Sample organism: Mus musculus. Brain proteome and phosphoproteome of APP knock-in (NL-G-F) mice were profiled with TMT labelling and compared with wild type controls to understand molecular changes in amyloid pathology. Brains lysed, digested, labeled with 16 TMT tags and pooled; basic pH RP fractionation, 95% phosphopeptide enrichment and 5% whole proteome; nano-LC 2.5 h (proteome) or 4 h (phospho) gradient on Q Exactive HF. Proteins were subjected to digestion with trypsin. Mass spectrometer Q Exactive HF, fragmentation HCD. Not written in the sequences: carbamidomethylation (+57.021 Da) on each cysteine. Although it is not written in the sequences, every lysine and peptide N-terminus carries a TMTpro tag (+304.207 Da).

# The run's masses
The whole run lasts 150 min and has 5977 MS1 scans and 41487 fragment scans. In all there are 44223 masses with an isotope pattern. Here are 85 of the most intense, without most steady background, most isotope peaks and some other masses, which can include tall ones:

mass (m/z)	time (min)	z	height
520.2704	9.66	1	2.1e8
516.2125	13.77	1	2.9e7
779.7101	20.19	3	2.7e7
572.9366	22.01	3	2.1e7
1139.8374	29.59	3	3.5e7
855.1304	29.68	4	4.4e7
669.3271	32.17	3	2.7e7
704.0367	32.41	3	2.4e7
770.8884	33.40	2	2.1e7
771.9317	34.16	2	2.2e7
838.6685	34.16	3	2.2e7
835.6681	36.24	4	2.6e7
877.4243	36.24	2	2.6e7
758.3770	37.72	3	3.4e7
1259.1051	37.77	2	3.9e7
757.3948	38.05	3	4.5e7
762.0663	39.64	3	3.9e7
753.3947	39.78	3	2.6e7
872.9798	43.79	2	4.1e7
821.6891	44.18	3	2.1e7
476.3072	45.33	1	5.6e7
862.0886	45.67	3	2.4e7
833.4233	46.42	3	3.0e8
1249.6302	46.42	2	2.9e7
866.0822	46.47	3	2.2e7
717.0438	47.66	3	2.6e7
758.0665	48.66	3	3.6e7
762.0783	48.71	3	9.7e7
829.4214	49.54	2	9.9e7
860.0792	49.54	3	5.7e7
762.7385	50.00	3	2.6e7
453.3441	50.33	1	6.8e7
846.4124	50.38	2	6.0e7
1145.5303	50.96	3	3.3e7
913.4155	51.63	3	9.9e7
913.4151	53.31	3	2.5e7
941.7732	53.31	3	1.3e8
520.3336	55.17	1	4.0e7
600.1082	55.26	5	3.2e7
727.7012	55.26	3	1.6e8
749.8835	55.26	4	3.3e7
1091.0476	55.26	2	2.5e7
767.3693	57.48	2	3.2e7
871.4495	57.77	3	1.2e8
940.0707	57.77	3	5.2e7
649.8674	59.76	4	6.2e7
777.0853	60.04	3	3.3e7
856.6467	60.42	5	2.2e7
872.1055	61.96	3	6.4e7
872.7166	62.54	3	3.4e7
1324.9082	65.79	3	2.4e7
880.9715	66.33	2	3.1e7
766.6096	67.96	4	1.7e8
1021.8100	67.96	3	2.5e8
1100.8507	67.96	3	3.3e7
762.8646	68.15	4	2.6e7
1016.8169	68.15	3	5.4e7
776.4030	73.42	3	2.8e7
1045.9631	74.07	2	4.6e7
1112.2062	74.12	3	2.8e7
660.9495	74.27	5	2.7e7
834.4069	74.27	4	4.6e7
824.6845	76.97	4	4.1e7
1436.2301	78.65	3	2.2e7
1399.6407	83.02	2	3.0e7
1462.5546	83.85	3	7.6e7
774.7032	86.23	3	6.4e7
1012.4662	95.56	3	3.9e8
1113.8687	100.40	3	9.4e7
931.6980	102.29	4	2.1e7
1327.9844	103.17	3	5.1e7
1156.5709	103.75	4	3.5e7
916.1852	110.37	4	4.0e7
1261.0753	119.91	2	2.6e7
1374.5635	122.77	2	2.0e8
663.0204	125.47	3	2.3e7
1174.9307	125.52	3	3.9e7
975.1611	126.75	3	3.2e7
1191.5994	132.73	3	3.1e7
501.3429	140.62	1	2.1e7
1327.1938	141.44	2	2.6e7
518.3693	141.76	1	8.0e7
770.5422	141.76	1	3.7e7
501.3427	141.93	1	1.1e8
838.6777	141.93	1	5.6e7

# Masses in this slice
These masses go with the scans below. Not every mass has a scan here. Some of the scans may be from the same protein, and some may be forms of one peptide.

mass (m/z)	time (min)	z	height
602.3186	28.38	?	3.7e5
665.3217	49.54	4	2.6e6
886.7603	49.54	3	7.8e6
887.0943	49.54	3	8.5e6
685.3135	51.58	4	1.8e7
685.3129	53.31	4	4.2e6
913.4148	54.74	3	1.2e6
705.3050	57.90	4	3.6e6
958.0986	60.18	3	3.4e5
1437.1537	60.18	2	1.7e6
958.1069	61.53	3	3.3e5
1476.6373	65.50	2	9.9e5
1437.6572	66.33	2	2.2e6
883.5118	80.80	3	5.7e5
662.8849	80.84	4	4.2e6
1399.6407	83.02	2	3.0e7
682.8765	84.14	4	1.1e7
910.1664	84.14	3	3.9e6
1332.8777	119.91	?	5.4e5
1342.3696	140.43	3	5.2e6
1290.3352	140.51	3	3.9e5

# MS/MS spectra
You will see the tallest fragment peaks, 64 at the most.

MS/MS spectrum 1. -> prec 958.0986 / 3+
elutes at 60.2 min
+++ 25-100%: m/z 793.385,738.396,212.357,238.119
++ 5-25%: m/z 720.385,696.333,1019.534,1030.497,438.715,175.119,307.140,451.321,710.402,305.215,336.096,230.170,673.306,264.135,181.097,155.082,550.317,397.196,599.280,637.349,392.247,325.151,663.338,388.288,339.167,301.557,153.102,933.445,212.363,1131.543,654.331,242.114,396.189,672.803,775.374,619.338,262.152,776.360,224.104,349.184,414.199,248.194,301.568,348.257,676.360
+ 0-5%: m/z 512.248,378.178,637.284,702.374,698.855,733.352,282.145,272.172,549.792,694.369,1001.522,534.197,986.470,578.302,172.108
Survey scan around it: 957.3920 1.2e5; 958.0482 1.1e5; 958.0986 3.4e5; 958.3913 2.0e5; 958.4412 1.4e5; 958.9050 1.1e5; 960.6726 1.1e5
Likeliest peptide: SGTSTPTT[+79.9663]PGSTAITPGT[+79.9663]PPSYSSR
Reliability: low
Lower-ranked matches: SGTSTPT[+79.9663]TPGSTAITPGT[+79.9663]PPSYSSR [very low]; SGTSTPTTPGS[+79.9663]TAITPGT[+79.9663]PPSYSSR [very low]; SGTSTPTTPGST[+79.9663]AITPGT[+79.9663]PPSYSSR [very low]
Matched peaks for the leading candidate:
* 155.082 = internal PG
* 175.119 = y(1)
* 224.104 = internal PGS-18
* 242.114 = internal PGS
* 262.152 = y(2)
* 264.135 = internal PPS-18
* 282.145 = internal PPS
* 305.215 = cleaved tag
* 336.096 = internal T[+79.9663]PG
* 349.184 = y(3)
* 392.247 = b(1)
* 397.196 = y(7)^2
* 414.199 = internal PGSTA
* 438.715 = y(8)-98^2
* 512.248 = y(4)
* 534.197 = internal PTT[+79.9663]PG
* 550.317 = b(3)
* 599.280 = y(5)
* 619.338 = b(4)-18
* 637.349 = b(4)
* 696.333 = y(6)
* 710.402 = a(5)
* 720.385 = b(5)-18
* 738.396 = b(5)
* 775.374 = y(7)-18
* 776.360 = y(7)-17
* 793.385 = y(7)
* 933.445 = y(9)-98
* 1019.534 = b(8)-98
* 1030.497 = y(10)-98
* 1131.543 = y(11)-98

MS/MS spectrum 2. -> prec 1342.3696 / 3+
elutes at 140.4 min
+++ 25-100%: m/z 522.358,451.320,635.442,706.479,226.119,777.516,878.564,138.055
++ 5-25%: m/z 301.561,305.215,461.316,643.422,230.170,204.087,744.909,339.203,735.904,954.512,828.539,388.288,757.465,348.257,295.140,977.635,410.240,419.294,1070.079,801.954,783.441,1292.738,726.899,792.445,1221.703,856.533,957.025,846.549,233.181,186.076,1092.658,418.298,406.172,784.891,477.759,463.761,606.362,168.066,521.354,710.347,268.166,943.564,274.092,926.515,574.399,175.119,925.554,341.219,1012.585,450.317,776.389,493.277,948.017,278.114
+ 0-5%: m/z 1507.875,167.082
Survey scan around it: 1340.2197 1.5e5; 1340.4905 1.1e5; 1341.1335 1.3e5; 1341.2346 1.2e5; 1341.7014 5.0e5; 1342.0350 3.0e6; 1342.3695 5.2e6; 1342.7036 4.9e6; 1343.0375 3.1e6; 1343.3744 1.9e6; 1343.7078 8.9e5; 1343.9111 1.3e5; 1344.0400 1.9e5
Likeliest peptide: RLS[+79.9663]NVSSSGSINLLES[+79.9663]PQLATLAEDVTAALAK selected as M+1
Reliability: medium
Lower-ranked matches: RLS[+79.9663]NVSSSGSINLLESPQLAT[+79.9663]LAEDVTAALAK selected as M+1 [very low]; RLS[+79.9663]NVSS[+79.9663]SGSINLLESPQLATLAEDVTAALAK selected as M+1 [very low]
Matched peaks for the leading candidate:
* 226.119 = internal PQ
* 305.215 = cleaved tag
* 339.203 = internal PQL
* 341.219 = internal INL
* 410.240 = internal PQLA
* 451.320 = y(1)
* 461.316 = b(1)
* 477.759 = b(5)^2
* 522.358 = y(2)
* 574.399 = b(2)
* 635.442 = y(3)
* 643.422 = b(3)-98
* 706.479 = y(4)
* 744.909 = b(12)-98^2
* 757.465 = b(4)-98
* 777.516 = y(5)
* 784.891 = b(12)-18^2
* 856.533 = b(5)-98
* 878.564 = y(6)
* 926.515 = a(5)
* 943.564 = b(6)-98
* 954.512 = b(5)
* 977.635 = y(7)
* 1092.658 = y(8)
* 1221.703 = y(9)
* 1292.738 = y(10)

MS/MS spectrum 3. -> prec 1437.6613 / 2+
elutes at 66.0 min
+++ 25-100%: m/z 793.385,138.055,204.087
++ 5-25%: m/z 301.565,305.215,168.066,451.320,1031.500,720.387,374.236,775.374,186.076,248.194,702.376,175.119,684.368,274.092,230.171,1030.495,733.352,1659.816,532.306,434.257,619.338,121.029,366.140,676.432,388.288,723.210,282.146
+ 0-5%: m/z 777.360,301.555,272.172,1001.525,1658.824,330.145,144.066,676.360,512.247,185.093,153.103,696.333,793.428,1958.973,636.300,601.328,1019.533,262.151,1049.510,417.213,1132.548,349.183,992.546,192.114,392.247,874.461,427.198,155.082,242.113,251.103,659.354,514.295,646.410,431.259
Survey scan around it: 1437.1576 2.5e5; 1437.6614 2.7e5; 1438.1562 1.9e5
Likeliest peptide: S[+79.9663]GTSTPTTPGSTAITPGT[+79.9663]PPSYSSR selected as M+2
Reliability: low
Lower-ranked matches: SGT[+79.9663]STPTTPGSTAITPGT[+79.9663]PPSYSSR selected as M+2 [very low]; SGTS[+79.9663]TPTTPGSTAITPGT[+79.9663]PPSYSSR selected as M+2 [very low]; SGTST[+79.9663]PTTPGSTAITPGT[+79.9663]PPSYSSR selected as M+2 [very low]
Matched peaks for the leading candidate:
* 175.119 = y(1)
* 242.113 = internal PGS
* 262.151 = y(2)
* 282.146 = internal PPS
* 305.215 = cleaved tag
* 349.183 = y(3)
* 431.259 = b(2)-98
* 512.247 = y(4)
* 532.306 = b(3)-98
* 619.338 = b(4)-98
* 696.333 = y(6)
* 720.387 = b(5)-98
* 775.374 = y(7)-18
* 793.385 = y(7)
* 1019.533 = b(8)-98
* 1030.495 = y(10)-98
* 1031.500 = y(10)-98 M+1

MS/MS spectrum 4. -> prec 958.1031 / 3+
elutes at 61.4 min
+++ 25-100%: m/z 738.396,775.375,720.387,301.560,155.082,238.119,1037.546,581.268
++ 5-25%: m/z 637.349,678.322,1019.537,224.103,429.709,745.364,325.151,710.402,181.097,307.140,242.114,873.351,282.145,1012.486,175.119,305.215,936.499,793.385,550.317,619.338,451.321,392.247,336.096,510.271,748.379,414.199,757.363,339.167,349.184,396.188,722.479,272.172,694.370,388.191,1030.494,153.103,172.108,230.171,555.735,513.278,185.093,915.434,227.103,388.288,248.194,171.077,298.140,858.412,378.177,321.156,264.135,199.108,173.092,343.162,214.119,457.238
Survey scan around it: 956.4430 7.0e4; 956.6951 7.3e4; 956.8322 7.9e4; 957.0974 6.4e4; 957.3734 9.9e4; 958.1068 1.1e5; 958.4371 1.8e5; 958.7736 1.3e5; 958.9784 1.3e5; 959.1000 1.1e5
Likeliest peptide: SGTSTPTTPGSTAIT[+79.9663]PGTPPS[+79.9663]YSSR
Reliability: low
Lower-ranked matches: SGTSTPTTPGSTAITPGT[+79.9663]PPS[+79.9663]YSSR [very low]; SGTSTPTTPGS[+79.9663]TAITPGTPPS[+79.9663]YSSR [very low]; SGTSTPTTPGST[+79.9663]AITPGTPPS[+79.9663]YSSR [very low]
Matched peaks for the leading candidate:
* 155.082 = internal PG
* 173.092 = internal TA
* 175.119 = y(1)
* 181.097 = internal TP-18
* 199.108 = internal TP
* 224.103 = internal PGS-18
* 242.114 = internal PGS
* 305.215 = cleaved tag
* 336.096 = internal T[+79.9663]PG
* 343.162 = internal TPGS
* 349.184 = y(3)
* 388.191 = y(7)-98^2
* 392.247 = b(1)
* 414.199 = internal PGSTA
* 550.317 = b(3)
* 555.735 = y(10)-18^2
* 581.268 = y(5)-98
* 619.338 = b(4)-18
* 637.349 = b(4)
* 678.322 = y(6)-98
* 710.402 = a(5)
* 720.387 = b(5)-18
* 738.396 = b(5)
* 775.375 = y(7)-98
* 873.351 = y(7)
* 936.499 = b(7)
* 1019.537 = b(8)-18
* 1030.494 = y(10)-98
* 1037.546 = b(8)

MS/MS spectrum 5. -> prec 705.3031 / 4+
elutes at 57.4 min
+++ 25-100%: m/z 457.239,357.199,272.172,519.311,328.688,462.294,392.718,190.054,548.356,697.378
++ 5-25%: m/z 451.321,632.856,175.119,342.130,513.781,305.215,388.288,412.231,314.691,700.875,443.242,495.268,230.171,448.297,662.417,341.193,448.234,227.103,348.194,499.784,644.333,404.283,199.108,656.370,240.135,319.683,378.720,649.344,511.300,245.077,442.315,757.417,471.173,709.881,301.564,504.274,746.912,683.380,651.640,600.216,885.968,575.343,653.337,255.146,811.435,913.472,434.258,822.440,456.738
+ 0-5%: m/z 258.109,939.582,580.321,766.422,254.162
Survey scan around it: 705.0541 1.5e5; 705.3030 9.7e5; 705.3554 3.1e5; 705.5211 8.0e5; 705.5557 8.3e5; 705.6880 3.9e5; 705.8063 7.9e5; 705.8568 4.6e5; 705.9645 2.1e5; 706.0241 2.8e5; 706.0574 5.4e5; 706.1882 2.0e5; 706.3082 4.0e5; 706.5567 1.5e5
Likeliest peptide: VDHGAEIITQS[+79.9663]PSRS[+79.9663]S[+79.9663]VAS[+79.9663]PR
Reliability: very low
Lower-ranked matches: VDHGAEIITQS[+79.9663]PS[+79.9663]RSS[+79.9663]VAS[+79.9663]PR [very low]; VDHGAEIITQS[+79.9663]PS[+79.9663]RS[+79.9663]SVAS[+79.9663]PR [very low]; VDHGAEIITQSPS[+79.9663]RS[+79.9663]S[+79.9663]VAS[+79.9663]PR [very low]
Matched peaks for the leading candidate:
* 175.119 = y(1)
* 254.162 = y(2)-18
* 255.146 = y(2)-17
* 258.109 = internal GAE
* 272.172 = y(2)
* 305.215 = cleaved tag
* 319.683 = b(3)-18^2
* 328.688 = b(3)^2
* 341.193 = y(3)-98
* 348.194 = b(4)-18^2
* 357.199 = b(4)^2
* 392.718 = b(5)^2
* 404.283 = b(1)
* 412.231 = y(4)-98
* 448.234 = b(6)-18^2
* 457.239 = b(6)^2
* 511.300 = y(5)-98
* 513.781 = b(7)^2
* 519.311 = b(2)
* 656.370 = b(3)
* 766.422 = b(5)-18
* 811.435 = b(13)-98^2
* 913.472 = b(6)

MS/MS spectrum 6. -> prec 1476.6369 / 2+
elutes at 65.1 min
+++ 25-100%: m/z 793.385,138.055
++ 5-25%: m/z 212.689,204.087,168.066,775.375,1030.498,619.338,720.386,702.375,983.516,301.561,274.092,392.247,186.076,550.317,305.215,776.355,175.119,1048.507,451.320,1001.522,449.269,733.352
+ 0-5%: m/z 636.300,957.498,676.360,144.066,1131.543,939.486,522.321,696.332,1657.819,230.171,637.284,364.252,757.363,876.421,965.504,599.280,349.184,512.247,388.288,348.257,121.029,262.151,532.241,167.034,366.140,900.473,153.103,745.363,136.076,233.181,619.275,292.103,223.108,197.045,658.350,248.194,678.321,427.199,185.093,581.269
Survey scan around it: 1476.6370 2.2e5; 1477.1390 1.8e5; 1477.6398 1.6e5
Likeliest peptide: SGTSTPT[+79.9663]T[+79.9663]PGSTAITPGT[+79.9663]PPSYSSR
Reliability: very low
Lower-ranked matches: SGTSTPT[+79.9663]T[+79.9663]PGSTAIT[+79.9663]PGTPPSYSSR [very low]; SGTS[+79.9663]TPTT[+79.9663]PGS[+79.9663]TAITPGTPPSYSSR [very low]; SGTST[+79.9663]PTT[+79.9663]PGS[+79.9663]TAITPGTPPSYSSR [very low]
Matched peaks for the leading candidate:
* 136.076 = immonium Y
* 175.119 = y(1)
* 185.093 = internal PS
* 262.151 = y(2)
* 305.215 = cleaved tag
* 349.184 = y(3)
* 364.252 = a(1)
* 392.247 = b(1)
* 449.269 = b(2)
* 512.247 = y(4)
* 522.321 = a(3)
* 532.241 = internal PPSYS
* 550.317 = b(3)
* 581.269 = y(5)-18
* 599.280 = y(5)
* 619.275 = internal PPSYSS
* 619.338 = b(4)-18
* 678.321 = y(6)-18
* 696.332 = y(6)
* 720.386 = b(5)-18
* 775.375 = y(7)-18
* 776.355 = y(7)-17
* 793.385 = y(7)
* 876.421 = y(8)-98
* 1030.498 = y(10)-98
* 1131.543 = y(11)-98
* 1657.819 = y(17)-98

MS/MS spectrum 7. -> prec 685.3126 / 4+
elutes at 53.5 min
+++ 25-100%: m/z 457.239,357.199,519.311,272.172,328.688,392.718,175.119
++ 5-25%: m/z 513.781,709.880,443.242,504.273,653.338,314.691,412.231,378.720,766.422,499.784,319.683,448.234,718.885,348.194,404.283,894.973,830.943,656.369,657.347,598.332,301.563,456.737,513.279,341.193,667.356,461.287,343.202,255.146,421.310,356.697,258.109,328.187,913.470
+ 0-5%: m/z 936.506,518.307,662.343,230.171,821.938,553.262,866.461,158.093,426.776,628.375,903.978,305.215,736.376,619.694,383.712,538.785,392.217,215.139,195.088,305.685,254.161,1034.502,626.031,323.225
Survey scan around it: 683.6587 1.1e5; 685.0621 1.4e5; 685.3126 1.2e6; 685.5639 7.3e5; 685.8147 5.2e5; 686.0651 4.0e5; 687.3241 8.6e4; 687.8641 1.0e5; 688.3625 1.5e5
Likeliest peptide: VDHGAEIITQS[+79.9663]PSRS[+79.9663]SVAS[+79.9663]PR
Reliability: very low
Lower-ranked matches: VDHGAEIITQS[+79.9663]PS[+79.9663]RSSVAS[+79.9663]PR [very low]; VDHGAEIIT[+79.9663]QS[+79.9663]PSRSSVAS[+79.9663]PR [very low]; VDHGAEIIT[+79.9663]QSPSRS[+79.9663]SVAS[+79.9663]PR [very low]
Matched peaks for the leading candidate:
* 158.093 = y(1)-17
* 175.119 = y(1)
* 195.088 = internal HG
* 215.139 = internal IT
* 254.161 = y(2)-18
* 255.146 = y(2)-17
* 258.109 = internal GAE
* 272.172 = y(2)
* 305.215 = cleaved tag
* 319.683 = b(3)-18^2
* 328.688 = b(3)^2
* 341.193 = y(3)-98
* 348.194 = b(4)-18^2
* 357.199 = b(4)^2
* 383.712 = b(5)-18^2
* 392.718 = b(5)^2
* 404.283 = b(1)
* 412.231 = y(4)-98
* 448.234 = b(6)-18^2
* 457.239 = b(6)^2
* 513.781 = b(7)^2
* 519.311 = b(2)
* 553.262 = y(10)-98^2
* 598.332 = y(6)-98
* 628.375 = a(3)
* 656.369 = b(3)
* 766.422 = b(5)-18
* 913.470 = b(6)

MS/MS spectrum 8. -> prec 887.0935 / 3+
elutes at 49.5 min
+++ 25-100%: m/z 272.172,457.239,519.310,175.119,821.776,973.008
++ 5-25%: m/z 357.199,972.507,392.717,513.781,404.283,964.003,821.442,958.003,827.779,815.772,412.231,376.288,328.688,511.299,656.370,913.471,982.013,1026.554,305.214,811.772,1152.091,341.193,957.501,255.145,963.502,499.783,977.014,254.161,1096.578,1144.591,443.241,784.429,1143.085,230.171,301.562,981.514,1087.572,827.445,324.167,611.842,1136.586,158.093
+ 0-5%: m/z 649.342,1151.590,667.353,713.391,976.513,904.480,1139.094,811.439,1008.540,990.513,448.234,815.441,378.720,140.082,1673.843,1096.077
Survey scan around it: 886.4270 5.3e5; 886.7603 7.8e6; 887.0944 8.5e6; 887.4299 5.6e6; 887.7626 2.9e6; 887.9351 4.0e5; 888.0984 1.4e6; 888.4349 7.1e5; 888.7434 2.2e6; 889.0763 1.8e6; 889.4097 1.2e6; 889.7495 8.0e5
Likeliest peptide: VDHGAEIIT[+79.9663]QSPSRSSVAS[+79.9663]PR selected as M+1
Reliability: low
Lower-ranked matches: VDHGAEIITQS[+79.9663]PSRSSVAS[+79.9663]PR selected as M+1 [very low]; VDHGAEIITQSPS[+79.9663]RSSVAS[+79.9663]PR selected as M+1 [very low]; VDHGAEIITQSPSRSS[+79.9663]VAS[+79.9663]PR selected as M+1 [very low]
Matched peaks for the leading candidate:
* 158.093 = y(1)-17
* 175.119 = y(1)
* 254.161 = y(2)-18
* 255.145 = y(2)-17
* 272.172 = y(2)
* 305.214 = cleaved tag
* 328.688 = b(3)^2
* 341.193 = y(3)-98
* 357.199 = b(4)^2
* 376.288 = a(1)
* 392.717 = b(5)^2
* 404.283 = b(1)
* 412.231 = y(4)-98
* 448.234 = b(6)-18^2
* 457.239 = b(6)^2
* 511.299 = y(5)-98
* 513.781 = b(7)^2
* 519.310 = b(2)
* 611.842 = b(9)-98^2
* 656.370 = b(3)
* 713.391 = b(4)
* 784.429 = b(5)
* 913.471 = b(6)
* 976.513 = b(16)-98^2
* 977.014 = b(16)-98^2 M+1
* 1008.540 = b(7)-18
* 1026.554 = b(7)

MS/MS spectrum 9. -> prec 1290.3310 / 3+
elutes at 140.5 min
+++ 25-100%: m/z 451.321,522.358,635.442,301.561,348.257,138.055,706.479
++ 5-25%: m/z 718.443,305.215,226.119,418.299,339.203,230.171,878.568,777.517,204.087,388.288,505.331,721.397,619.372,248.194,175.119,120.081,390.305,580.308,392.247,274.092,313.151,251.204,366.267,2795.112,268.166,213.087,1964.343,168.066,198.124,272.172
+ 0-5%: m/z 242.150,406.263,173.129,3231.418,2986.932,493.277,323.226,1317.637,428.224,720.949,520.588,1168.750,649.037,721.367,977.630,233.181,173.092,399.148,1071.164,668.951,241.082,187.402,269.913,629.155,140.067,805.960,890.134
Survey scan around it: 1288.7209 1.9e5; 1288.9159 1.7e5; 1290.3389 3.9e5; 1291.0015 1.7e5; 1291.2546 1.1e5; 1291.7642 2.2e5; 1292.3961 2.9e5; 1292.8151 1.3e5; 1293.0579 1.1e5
Likeliest peptide: LSNVS[+79.9663]SSGSINLLES[+79.9663]PQLATLAEDVTAALAK selected as M+1
Reliability: very low
Lower-ranked matches: LSNVSS[+79.9663]SGSINLLES[+79.9663]PQLATLAEDVTAALAK selected as M+1 [very low]; LSNVSSS[+79.9663]GSINLLES[+79.9663]PQLATLAEDVTAALAK selected as M+1 [very low]; LSNVS[+79.9663]S[+79.9663]SGSIN[+0.9840]LLESPQLATLAEDVTAALAK [very low]
Matched peaks for the leading candidate:
* 173.092 = internal AT
* 198.124 = internal PQ-28
* 226.119 = internal PQ
* 242.150 = internal QL
* 305.215 = cleaved tag
* 339.203 = internal PQL
* 390.305 = a(1)
* 418.299 = b(1)
* 451.321 = y(1)
* 505.331 = b(2)
* 522.358 = y(2)
* 619.372 = b(3)
* 635.442 = y(3)
* 706.479 = y(4)
* 718.443 = b(4)
* 777.517 = y(5)
* 878.568 = y(6)
* 977.630 = y(7)

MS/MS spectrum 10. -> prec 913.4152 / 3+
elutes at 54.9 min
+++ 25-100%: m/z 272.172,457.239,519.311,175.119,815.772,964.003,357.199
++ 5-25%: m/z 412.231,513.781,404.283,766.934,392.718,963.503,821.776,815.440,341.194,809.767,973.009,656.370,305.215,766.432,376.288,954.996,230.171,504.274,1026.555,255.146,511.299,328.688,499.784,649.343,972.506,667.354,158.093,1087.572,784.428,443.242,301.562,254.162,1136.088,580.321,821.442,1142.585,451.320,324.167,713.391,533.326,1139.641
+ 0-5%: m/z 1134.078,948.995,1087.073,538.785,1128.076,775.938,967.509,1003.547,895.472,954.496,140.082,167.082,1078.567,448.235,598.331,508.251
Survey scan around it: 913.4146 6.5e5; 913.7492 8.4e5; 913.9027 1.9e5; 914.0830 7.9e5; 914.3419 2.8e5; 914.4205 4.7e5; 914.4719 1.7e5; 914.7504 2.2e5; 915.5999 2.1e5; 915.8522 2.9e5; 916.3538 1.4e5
Likeliest peptide: VDHGAEIITQS[+79.9663]PS[+79.9663]RSSVAS[+79.9663]PR
Reliability: very low
Lower-ranked matches: VDHGAEIITQS[+79.9663]PSRS[+79.9663]SVAS[+79.9663]PR [very low]; VDHGAEIITQS[+79.9663]PSRSS[+79.9663]VAS[+79.9663]PR [very low]; VDHGAEIITQSPS[+79.9663]RS[+79.9663]SVAS[+79.9663]PR [very low]
Matched peaks for the leading candidate:
* 158.093 = y(1)-17
* 175.119 = y(1)
* 254.162 = y(2)-18
* 255.146 = y(2)-17
* 272.172 = y(2)
* 305.215 = cleaved tag
* 328.688 = b(3)^2
* 341.194 = y(3)-98
* 357.199 = b(4)^2
* 376.288 = a(1)
* 392.718 = b(5)^2
* 404.283 = b(1)
* 412.231 = y(4)-98
* 448.235 = b(6)-18^2
* 457.239 = b(6)^2
* 511.299 = y(5)-98
* 513.781 = b(7)^2
* 519.311 = b(2)
* 598.331 = y(6)-98
* 656.370 = b(3)
* 713.391 = b(4)
* 784.428 = b(5)
* 1026.555 = b(7)
* 1139.641 = b(8)

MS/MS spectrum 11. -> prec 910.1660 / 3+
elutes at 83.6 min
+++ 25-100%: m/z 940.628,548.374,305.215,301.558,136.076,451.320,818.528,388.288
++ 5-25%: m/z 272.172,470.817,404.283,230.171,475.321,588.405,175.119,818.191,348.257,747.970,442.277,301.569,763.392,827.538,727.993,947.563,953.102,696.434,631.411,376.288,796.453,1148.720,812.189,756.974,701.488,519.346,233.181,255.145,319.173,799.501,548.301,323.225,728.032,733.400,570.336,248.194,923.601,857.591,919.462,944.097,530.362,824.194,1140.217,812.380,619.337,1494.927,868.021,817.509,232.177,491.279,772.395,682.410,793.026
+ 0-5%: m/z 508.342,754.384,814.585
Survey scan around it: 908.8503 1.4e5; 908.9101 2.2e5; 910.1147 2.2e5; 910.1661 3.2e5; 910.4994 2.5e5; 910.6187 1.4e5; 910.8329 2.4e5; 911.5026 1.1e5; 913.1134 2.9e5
Likeliest peptide: VAIIRT[+79.9663]PPKS[+79.9663]PAT[+79.9663]PK
Reliability: high
Lower-ranked matches: none found
Matched peaks:
* 305.215 = cleaved tag
* 376.288 = a(1)
* 404.283 = b(1)
* 451.320 = y(1)
* 470.817 = b(6)-98^2
* 475.321 = b(2)
* 519.346 = b(7)-98^2
* 530.362 = y(2)-18
* 548.374 = y(2)
* 588.405 = b(3)
* 631.411 = y(3)-98
* 701.488 = b(4)
* 799.501 = y(5)-98
* 857.591 = b(5)
* 940.628 = b(6)-98

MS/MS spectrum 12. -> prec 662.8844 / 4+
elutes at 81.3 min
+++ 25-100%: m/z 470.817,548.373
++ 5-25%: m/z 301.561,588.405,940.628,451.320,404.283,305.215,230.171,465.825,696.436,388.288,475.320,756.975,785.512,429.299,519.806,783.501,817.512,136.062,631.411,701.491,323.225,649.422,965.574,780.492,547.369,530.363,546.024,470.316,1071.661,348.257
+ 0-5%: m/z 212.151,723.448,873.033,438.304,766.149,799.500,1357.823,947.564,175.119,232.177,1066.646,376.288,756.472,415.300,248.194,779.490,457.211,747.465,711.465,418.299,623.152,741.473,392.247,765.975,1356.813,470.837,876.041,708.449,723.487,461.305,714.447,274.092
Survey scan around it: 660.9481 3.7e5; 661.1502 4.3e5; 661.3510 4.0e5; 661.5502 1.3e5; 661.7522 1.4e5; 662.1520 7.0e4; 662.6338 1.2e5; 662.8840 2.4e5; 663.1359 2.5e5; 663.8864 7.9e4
Against scan 11, the neutral mass is about 79.97 Da lighter. The peaks in common include that scan's b(1), b(2), b(3), b(4), y(1) and y(2).
Likeliest peptide: VAIIRT[+79.9663]PPKS[+79.9663]PATPK
Reliability: high
Lower-ranked matches: none found
Matched peaks:
* 305.215 = cleaved tag
* 376.288 = a(1)
* 404.283 = b(1)
* 429.299 = b(5)^2
* 451.320 = y(1)
* 470.817 = b(6)-98^2
* 475.320 = b(2)
* 519.806 = b(6)^2
* 530.363 = y(2)-18
* 548.373 = y(2)
* 588.405 = b(3)
* 631.411 = y(3)-18
* 649.422 = y(3)
* 701.491 = b(4)
* 708.449 = y(8)-98^2
* 756.975 = y(9)-98^2
* 799.500 = y(5)-18
* 817.512 = y(5)
* 940.628 = b(6)-98

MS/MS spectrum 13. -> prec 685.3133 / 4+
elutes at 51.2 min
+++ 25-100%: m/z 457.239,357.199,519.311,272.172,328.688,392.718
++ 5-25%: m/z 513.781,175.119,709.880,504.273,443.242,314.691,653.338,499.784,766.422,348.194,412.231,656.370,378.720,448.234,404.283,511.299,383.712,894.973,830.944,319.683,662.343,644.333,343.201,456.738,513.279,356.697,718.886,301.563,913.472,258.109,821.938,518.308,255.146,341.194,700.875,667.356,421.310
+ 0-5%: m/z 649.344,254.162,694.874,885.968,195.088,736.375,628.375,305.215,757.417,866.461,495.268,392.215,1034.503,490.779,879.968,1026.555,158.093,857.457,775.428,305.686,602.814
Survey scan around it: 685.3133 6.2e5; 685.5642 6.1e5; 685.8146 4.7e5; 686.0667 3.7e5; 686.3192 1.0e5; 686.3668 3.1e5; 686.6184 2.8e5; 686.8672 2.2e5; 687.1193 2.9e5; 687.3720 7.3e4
Likeliest peptide: VDHGAEIIT[+79.9663]QS[+79.9663]PSRSSVAS[+79.9663]PR
Reliability: low
Lower-ranked matches: VDHGAEIITQS[+79.9663]PSRSS[+79.9663]VAS[+79.9663]PR [very low]; VDHGAEIITQS[+79.9663]PSRS[+79.9663]SVAS[+79.9663]PR [very low]; VDHGAEIITQS[+79.9663]PS[+79.9663]RSSVAS[+79.9663]PR [very low]
Matched peaks for the leading candidate:
* 158.093 = y(1)-17
* 175.119 = y(1)
* 195.088 = internal HG
* 254.162 = y(2)-18
* 255.146 = y(2)-17
* 258.109 = internal GAE
* 272.172 = y(2)
* 305.215 = cleaved tag
* 319.683 = b(3)-18^2
* 328.688 = b(3)^2
* 341.194 = y(3)-98
* 348.194 = b(4)-18^2
* 357.199 = b(4)^2
* 383.712 = b(5)-18^2
* 392.718 = b(5)^2
* 404.283 = b(1)
* 412.231 = y(4)-98
* 448.234 = b(6)-18^2
* 457.239 = b(6)^2
* 511.299 = y(5)-98
* 513.279 = y(10)-98^2
* 513.781 = b(7)^2
* 519.311 = b(2)
* 628.375 = a(3)
* 656.370 = b(3)
* 766.422 = b(5)-18
* 913.472 = b(6)
* 1026.555 = b(7)

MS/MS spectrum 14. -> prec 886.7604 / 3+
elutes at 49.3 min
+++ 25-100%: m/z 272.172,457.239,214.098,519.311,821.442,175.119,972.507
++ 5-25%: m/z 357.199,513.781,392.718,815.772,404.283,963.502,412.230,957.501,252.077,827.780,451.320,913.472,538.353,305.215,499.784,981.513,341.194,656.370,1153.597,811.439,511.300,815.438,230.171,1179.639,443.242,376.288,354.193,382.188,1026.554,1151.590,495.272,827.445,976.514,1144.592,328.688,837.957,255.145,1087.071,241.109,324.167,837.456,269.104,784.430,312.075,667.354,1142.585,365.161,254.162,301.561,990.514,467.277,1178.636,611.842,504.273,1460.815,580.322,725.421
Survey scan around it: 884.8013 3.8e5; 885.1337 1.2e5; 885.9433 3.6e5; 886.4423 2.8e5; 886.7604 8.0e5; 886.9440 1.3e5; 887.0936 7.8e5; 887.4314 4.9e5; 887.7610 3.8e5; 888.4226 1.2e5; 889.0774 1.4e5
Likeliest peptide: VDHGAEIIT[+79.9663]QSPSRSSVAS[+79.9663]PR
Reliability: low
Lower-ranked matches: VDHGAEIITQS[+79.9663]PSRSSVAS[+79.9663]PR [very low]; VDHGAEIITQSPS[+79.9663]RSSVAS[+79.9663]PR [very low]; VDHGAEIITQSPSRSS[+79.9663]VAS[+79.9663]PR [very low]
Matched peaks for the leading candidate:
* 175.119 = y(1)
* 254.162 = y(2)-18
* 255.145 = y(2)-17
* 272.172 = y(2)
* 305.215 = cleaved tag
* 328.688 = b(3)^2
* 341.194 = y(3)-98
* 357.199 = b(4)^2
* 376.288 = a(1)
* 392.718 = b(5)^2
* 404.283 = b(1)
* 412.230 = y(4)-98
* 457.239 = b(6)^2
* 511.300 = y(5)-98
* 513.781 = b(7)^2
* 519.311 = b(2)
* 611.842 = b(9)-98^2
* 656.370 = b(3)
* 784.430 = b(5)
* 913.472 = b(6)
* 976.514 = b(16)-98^2
* 1026.554 = b(7)

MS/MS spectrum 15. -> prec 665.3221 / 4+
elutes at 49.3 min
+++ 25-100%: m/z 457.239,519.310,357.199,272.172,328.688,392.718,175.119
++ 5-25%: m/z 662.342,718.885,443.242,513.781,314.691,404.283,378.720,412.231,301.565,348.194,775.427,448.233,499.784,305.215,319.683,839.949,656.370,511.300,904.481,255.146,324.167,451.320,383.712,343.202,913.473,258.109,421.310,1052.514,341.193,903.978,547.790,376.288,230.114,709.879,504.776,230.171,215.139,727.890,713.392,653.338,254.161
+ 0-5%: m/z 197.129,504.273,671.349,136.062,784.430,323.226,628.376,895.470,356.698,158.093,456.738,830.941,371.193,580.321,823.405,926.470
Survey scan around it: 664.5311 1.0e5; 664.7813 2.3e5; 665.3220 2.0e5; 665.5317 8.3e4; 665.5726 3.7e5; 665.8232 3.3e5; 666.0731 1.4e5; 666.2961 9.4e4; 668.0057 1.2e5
Likeliest peptide: VDHGAEIITQS[+79.9663]PSRSSVAS[+79.9663]PR
Reliability: very low
Lower-ranked matches: VDHGAEIITQSPSRSS[+79.9663]VAS[+79.9663]PR [very low]; VDHGAEIITQSPSRS[+79.9663]SVAS[+79.9663]PR [very low]; VDHGAEIITQSPS[+79.9663]RSSVAS[+79.9663]PR [very low]
Matched peaks for the leading candidate:
* 158.093 = y(1)-17
* 175.119 = y(1)
* 197.129 = internal IT-18
* 215.139 = internal IT
* 230.114 = internal TQ
* 254.161 = y(2)-18
* 255.146 = y(2)-17
* 258.109 = internal GAE
* 272.172 = y(2)
* 305.215 = cleaved tag
* 319.683 = b(3)-18^2
* 328.688 = b(3)^2
* 341.193 = y(3)-98
* 348.194 = b(4)-18^2
* 357.199 = b(4)^2
* 371.193 = internal GAEI
* 376.288 = a(1)
* 383.712 = b(5)-18^2
* 392.718 = b(5)^2
* 404.283 = b(1)
* 412.231 = y(4)-98
* 448.233 = b(6)-18^2
* 457.239 = b(6)^2
* 504.776 = b(7)-18^2
* 511.300 = y(5)-98
* 513.781 = b(7)^2
* 519.310 = b(2)
* 628.376 = a(3)
* 656.370 = b(3)
* 713.392 = b(4)
* 784.430 = b(5)
* 913.473 = b(6)

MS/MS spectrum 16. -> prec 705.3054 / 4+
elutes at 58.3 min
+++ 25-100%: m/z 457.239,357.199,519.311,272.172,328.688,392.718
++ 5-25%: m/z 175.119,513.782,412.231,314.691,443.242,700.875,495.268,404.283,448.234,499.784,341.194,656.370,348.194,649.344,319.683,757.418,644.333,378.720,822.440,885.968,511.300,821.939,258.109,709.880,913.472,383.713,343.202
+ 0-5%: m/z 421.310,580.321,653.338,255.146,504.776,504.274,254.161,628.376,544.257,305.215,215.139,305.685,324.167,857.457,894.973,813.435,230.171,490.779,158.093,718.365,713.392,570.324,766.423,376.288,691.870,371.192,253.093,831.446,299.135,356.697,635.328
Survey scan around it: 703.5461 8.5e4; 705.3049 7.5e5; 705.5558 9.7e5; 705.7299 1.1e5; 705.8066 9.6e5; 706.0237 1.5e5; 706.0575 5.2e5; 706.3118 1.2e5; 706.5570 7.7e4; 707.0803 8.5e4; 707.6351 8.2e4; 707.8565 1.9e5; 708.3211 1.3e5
Likeliest peptide: VDHGAEIITQS[+79.9663]PSRS[+79.9663]S[+79.9663]VAS[+79.9663]PR
Reliability: very low
Lower-ranked matches: VDHGAEIITQS[+79.9663]PS[+79.9663]RSS[+79.9663]VAS[+79.9663]PR [very low]; VDHGAEIITQS[+79.9663]PS[+79.9663]RS[+79.9663]SVAS[+79.9663]PR [very low]; VDHGAEIIT[+79.9663]QS[+79.9663]PSRSS[+79.9663]VAS[+79.9663]PR [very low]
Matched peaks for the leading candidate:
* 158.093 = y(1)-17
* 175.119 = y(1)
* 215.139 = internal IT
* 253.093 = internal DH
* 254.161 = y(2)-18
* 255.146 = y(2)-17
* 258.109 = internal GAE
* 272.172 = y(2)
* 305.215 = cleaved tag
* 319.683 = b(3)-18^2
* 328.688 = b(3)^2
* 341.194 = y(3)-98
* 348.194 = b(4)-18^2
* 357.199 = b(4)^2
* 371.192 = internal GAEI
* 376.288 = a(1)
* 383.713 = b(5)-18^2
* 392.718 = b(5)^2
* 404.283 = b(1)
* 412.231 = y(4)-98
* 448.234 = b(6)-18^2
* 457.239 = b(6)^2
* 504.776 = b(7)-18^2
* 511.300 = y(5)-98
* 513.782 = b(7)^2
* 519.311 = b(2)
* 570.324 = b(8)^2
* 628.376 = a(3)
* 656.370 = b(3)
* 713.392 = b(4)
* 766.423 = b(5)-18
* 913.472 = b(6)

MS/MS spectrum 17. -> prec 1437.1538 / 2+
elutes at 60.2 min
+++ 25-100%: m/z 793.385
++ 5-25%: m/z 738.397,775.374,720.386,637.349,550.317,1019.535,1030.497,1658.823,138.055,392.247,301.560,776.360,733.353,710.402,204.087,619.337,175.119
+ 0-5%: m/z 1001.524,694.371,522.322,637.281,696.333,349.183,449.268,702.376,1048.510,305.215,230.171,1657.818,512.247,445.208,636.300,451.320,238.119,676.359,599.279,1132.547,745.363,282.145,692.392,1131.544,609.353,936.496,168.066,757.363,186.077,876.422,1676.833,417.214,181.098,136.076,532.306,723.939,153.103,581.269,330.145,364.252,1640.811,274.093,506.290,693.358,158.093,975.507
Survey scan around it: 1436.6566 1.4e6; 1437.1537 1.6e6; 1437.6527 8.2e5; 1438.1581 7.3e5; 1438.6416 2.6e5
Likeliest peptide: SGTSTPTT[+79.9663]PGSTAITPGT[+79.9663]PPSYSSR selected as M+1
Reliability: medium
Lower-ranked matches: SGTSTPTT[+79.9663]PGSTAIT[+79.9663]PGTPPSYSSR selected as M+1 [very low]
Matched peaks for the leading candidate:
* 136.076 = immonium Y
* 158.093 = y(1)-17
* 175.119 = y(1)
* 282.145 = internal PPS
* 305.215 = cleaved tag
* 349.183 = y(3)
* 364.252 = a(1)
* 392.247 = b(1)
* 445.208 = internal PPSY
* 449.268 = b(2)
* 512.247 = y(4)
* 522.322 = a(3)
* 532.306 = b(3)-18
* 550.317 = b(3)
* 581.269 = y(5)-18
* 599.279 = y(5)
* 609.353 = a(4)
* 619.337 = b(4)-18
* 637.349 = b(4)
* 696.333 = y(6)
* 710.402 = a(5)
* 720.386 = b(5)-18
* 738.397 = b(5)
* 775.374 = y(7)-18
* 776.360 = y(7)-17
* 793.385 = y(7)
* 876.422 = y(8)-98
* 936.496 = b(7)
* 1019.535 = b(8)-98
* 1030.497 = y(10)-98
* 1131.544 = y(11)-98
* 1132.547 = y(11)-98 M+1
* 1657.818 = y(17)-98
* 1658.823 = y(17)-98 M+1

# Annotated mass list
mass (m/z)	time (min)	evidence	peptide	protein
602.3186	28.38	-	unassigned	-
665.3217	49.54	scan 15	VDHGAEIITQS[+79.9663]PSRSSVAS[+79.9663]PR (site uncertain)	Map2
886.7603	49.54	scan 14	VDHGAEIIT[+79.9663]QSPSRSSVAS[+79.9663]PR (site uncertain)	Map2
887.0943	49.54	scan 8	VDHGAEIIT[+79.9663]QSPSRSSVAS[+79.9663]PR selected as M+1 (site uncertain)	Map2
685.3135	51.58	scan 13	VDHGAEIIT[+79.9663]QS[+79.9663]PSRSSVAS[+79.9663]PR (uncertain)	Map2, if the peptide is right
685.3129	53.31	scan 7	VDHGAEIITQS[+79.9663]PSRS[+79.9663]SVAS[+79.9663]PR (site uncertain)	Map2
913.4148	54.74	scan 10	VDHGAEIITQS[+79.9663]PS[+79.9663]RSSVAS[+79.9663]PR (only a guess)	Map2, if the peptide is right
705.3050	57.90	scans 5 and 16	VDHGAEIITQS[+79.9663]PSRS[+79.9663]S[+79.9663]VAS[+79.9663]PR (only a guess)	Map2, if the peptide is right
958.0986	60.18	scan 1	SGTSTPTT[+79.9663]PGSTAITPGT[+79.9663]PPSYSSR (site uncertain)	Map2
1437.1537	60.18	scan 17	SGTSTPTT[+79.9663]PGSTAITPGT[+79.9663]PPSYSSR selected as M+1 (site uncertain)	Map2
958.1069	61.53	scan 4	SGTSTPTTPGSTAIT[+79.9663]PGTPPS[+79.9663]YSSR (site uncertain)	Map2
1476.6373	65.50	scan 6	SGTSTPT[+79.9663]T[+79.9663]PGSTAITPGT[+79.9663]PPSYSSR (only a guess)	Map2, if the peptide is right
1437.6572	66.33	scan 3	S[+79.9663]GTSTPTTPGSTAITPGT[+79.9663]PPSYSSR selected as M+2 (only a guess)	Map2, if the peptide is right
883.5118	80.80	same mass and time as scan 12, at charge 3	VAIIRT[+79.9663]PPKS[+79.9663]PATPK	Map2
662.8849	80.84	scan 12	VAIIRT[+79.9663]PPKS[+79.9663]PATPK	Map2
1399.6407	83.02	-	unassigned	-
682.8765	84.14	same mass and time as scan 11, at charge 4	VAIIRT[+79.9663]PPKS[+79.9663]PAT[+79.9663]PK	Map2
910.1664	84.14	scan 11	VAIIRT[+79.9663]PPKS[+79.9663]PAT[+79.9663]PK	Map2
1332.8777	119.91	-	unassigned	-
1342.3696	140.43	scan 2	RLS[+79.9663]NVSSSGSINLLES[+79.9663]PQLATLAEDVTAALAK selected as M+1 (site uncertain)	Map2
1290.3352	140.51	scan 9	LSNVS[+79.9663]SSGSINLLES[+79.9663]PQLATLAEDVTAALAK selected as M+1 (only a guess)	Map2, if the peptide is right

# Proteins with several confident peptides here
- Scans 1, 2, 4, 7, 8, 11, 12, 14, 15 and 17: 4 peptides of Microtubule-associated protein 2 (Map2, P20357). These scans cover residues 1592-1616, 1645-1659 and 1773-1825 of its 1828 residues. Scans 3, 5, 6, 9, 10, 13 and 16 may belong here too.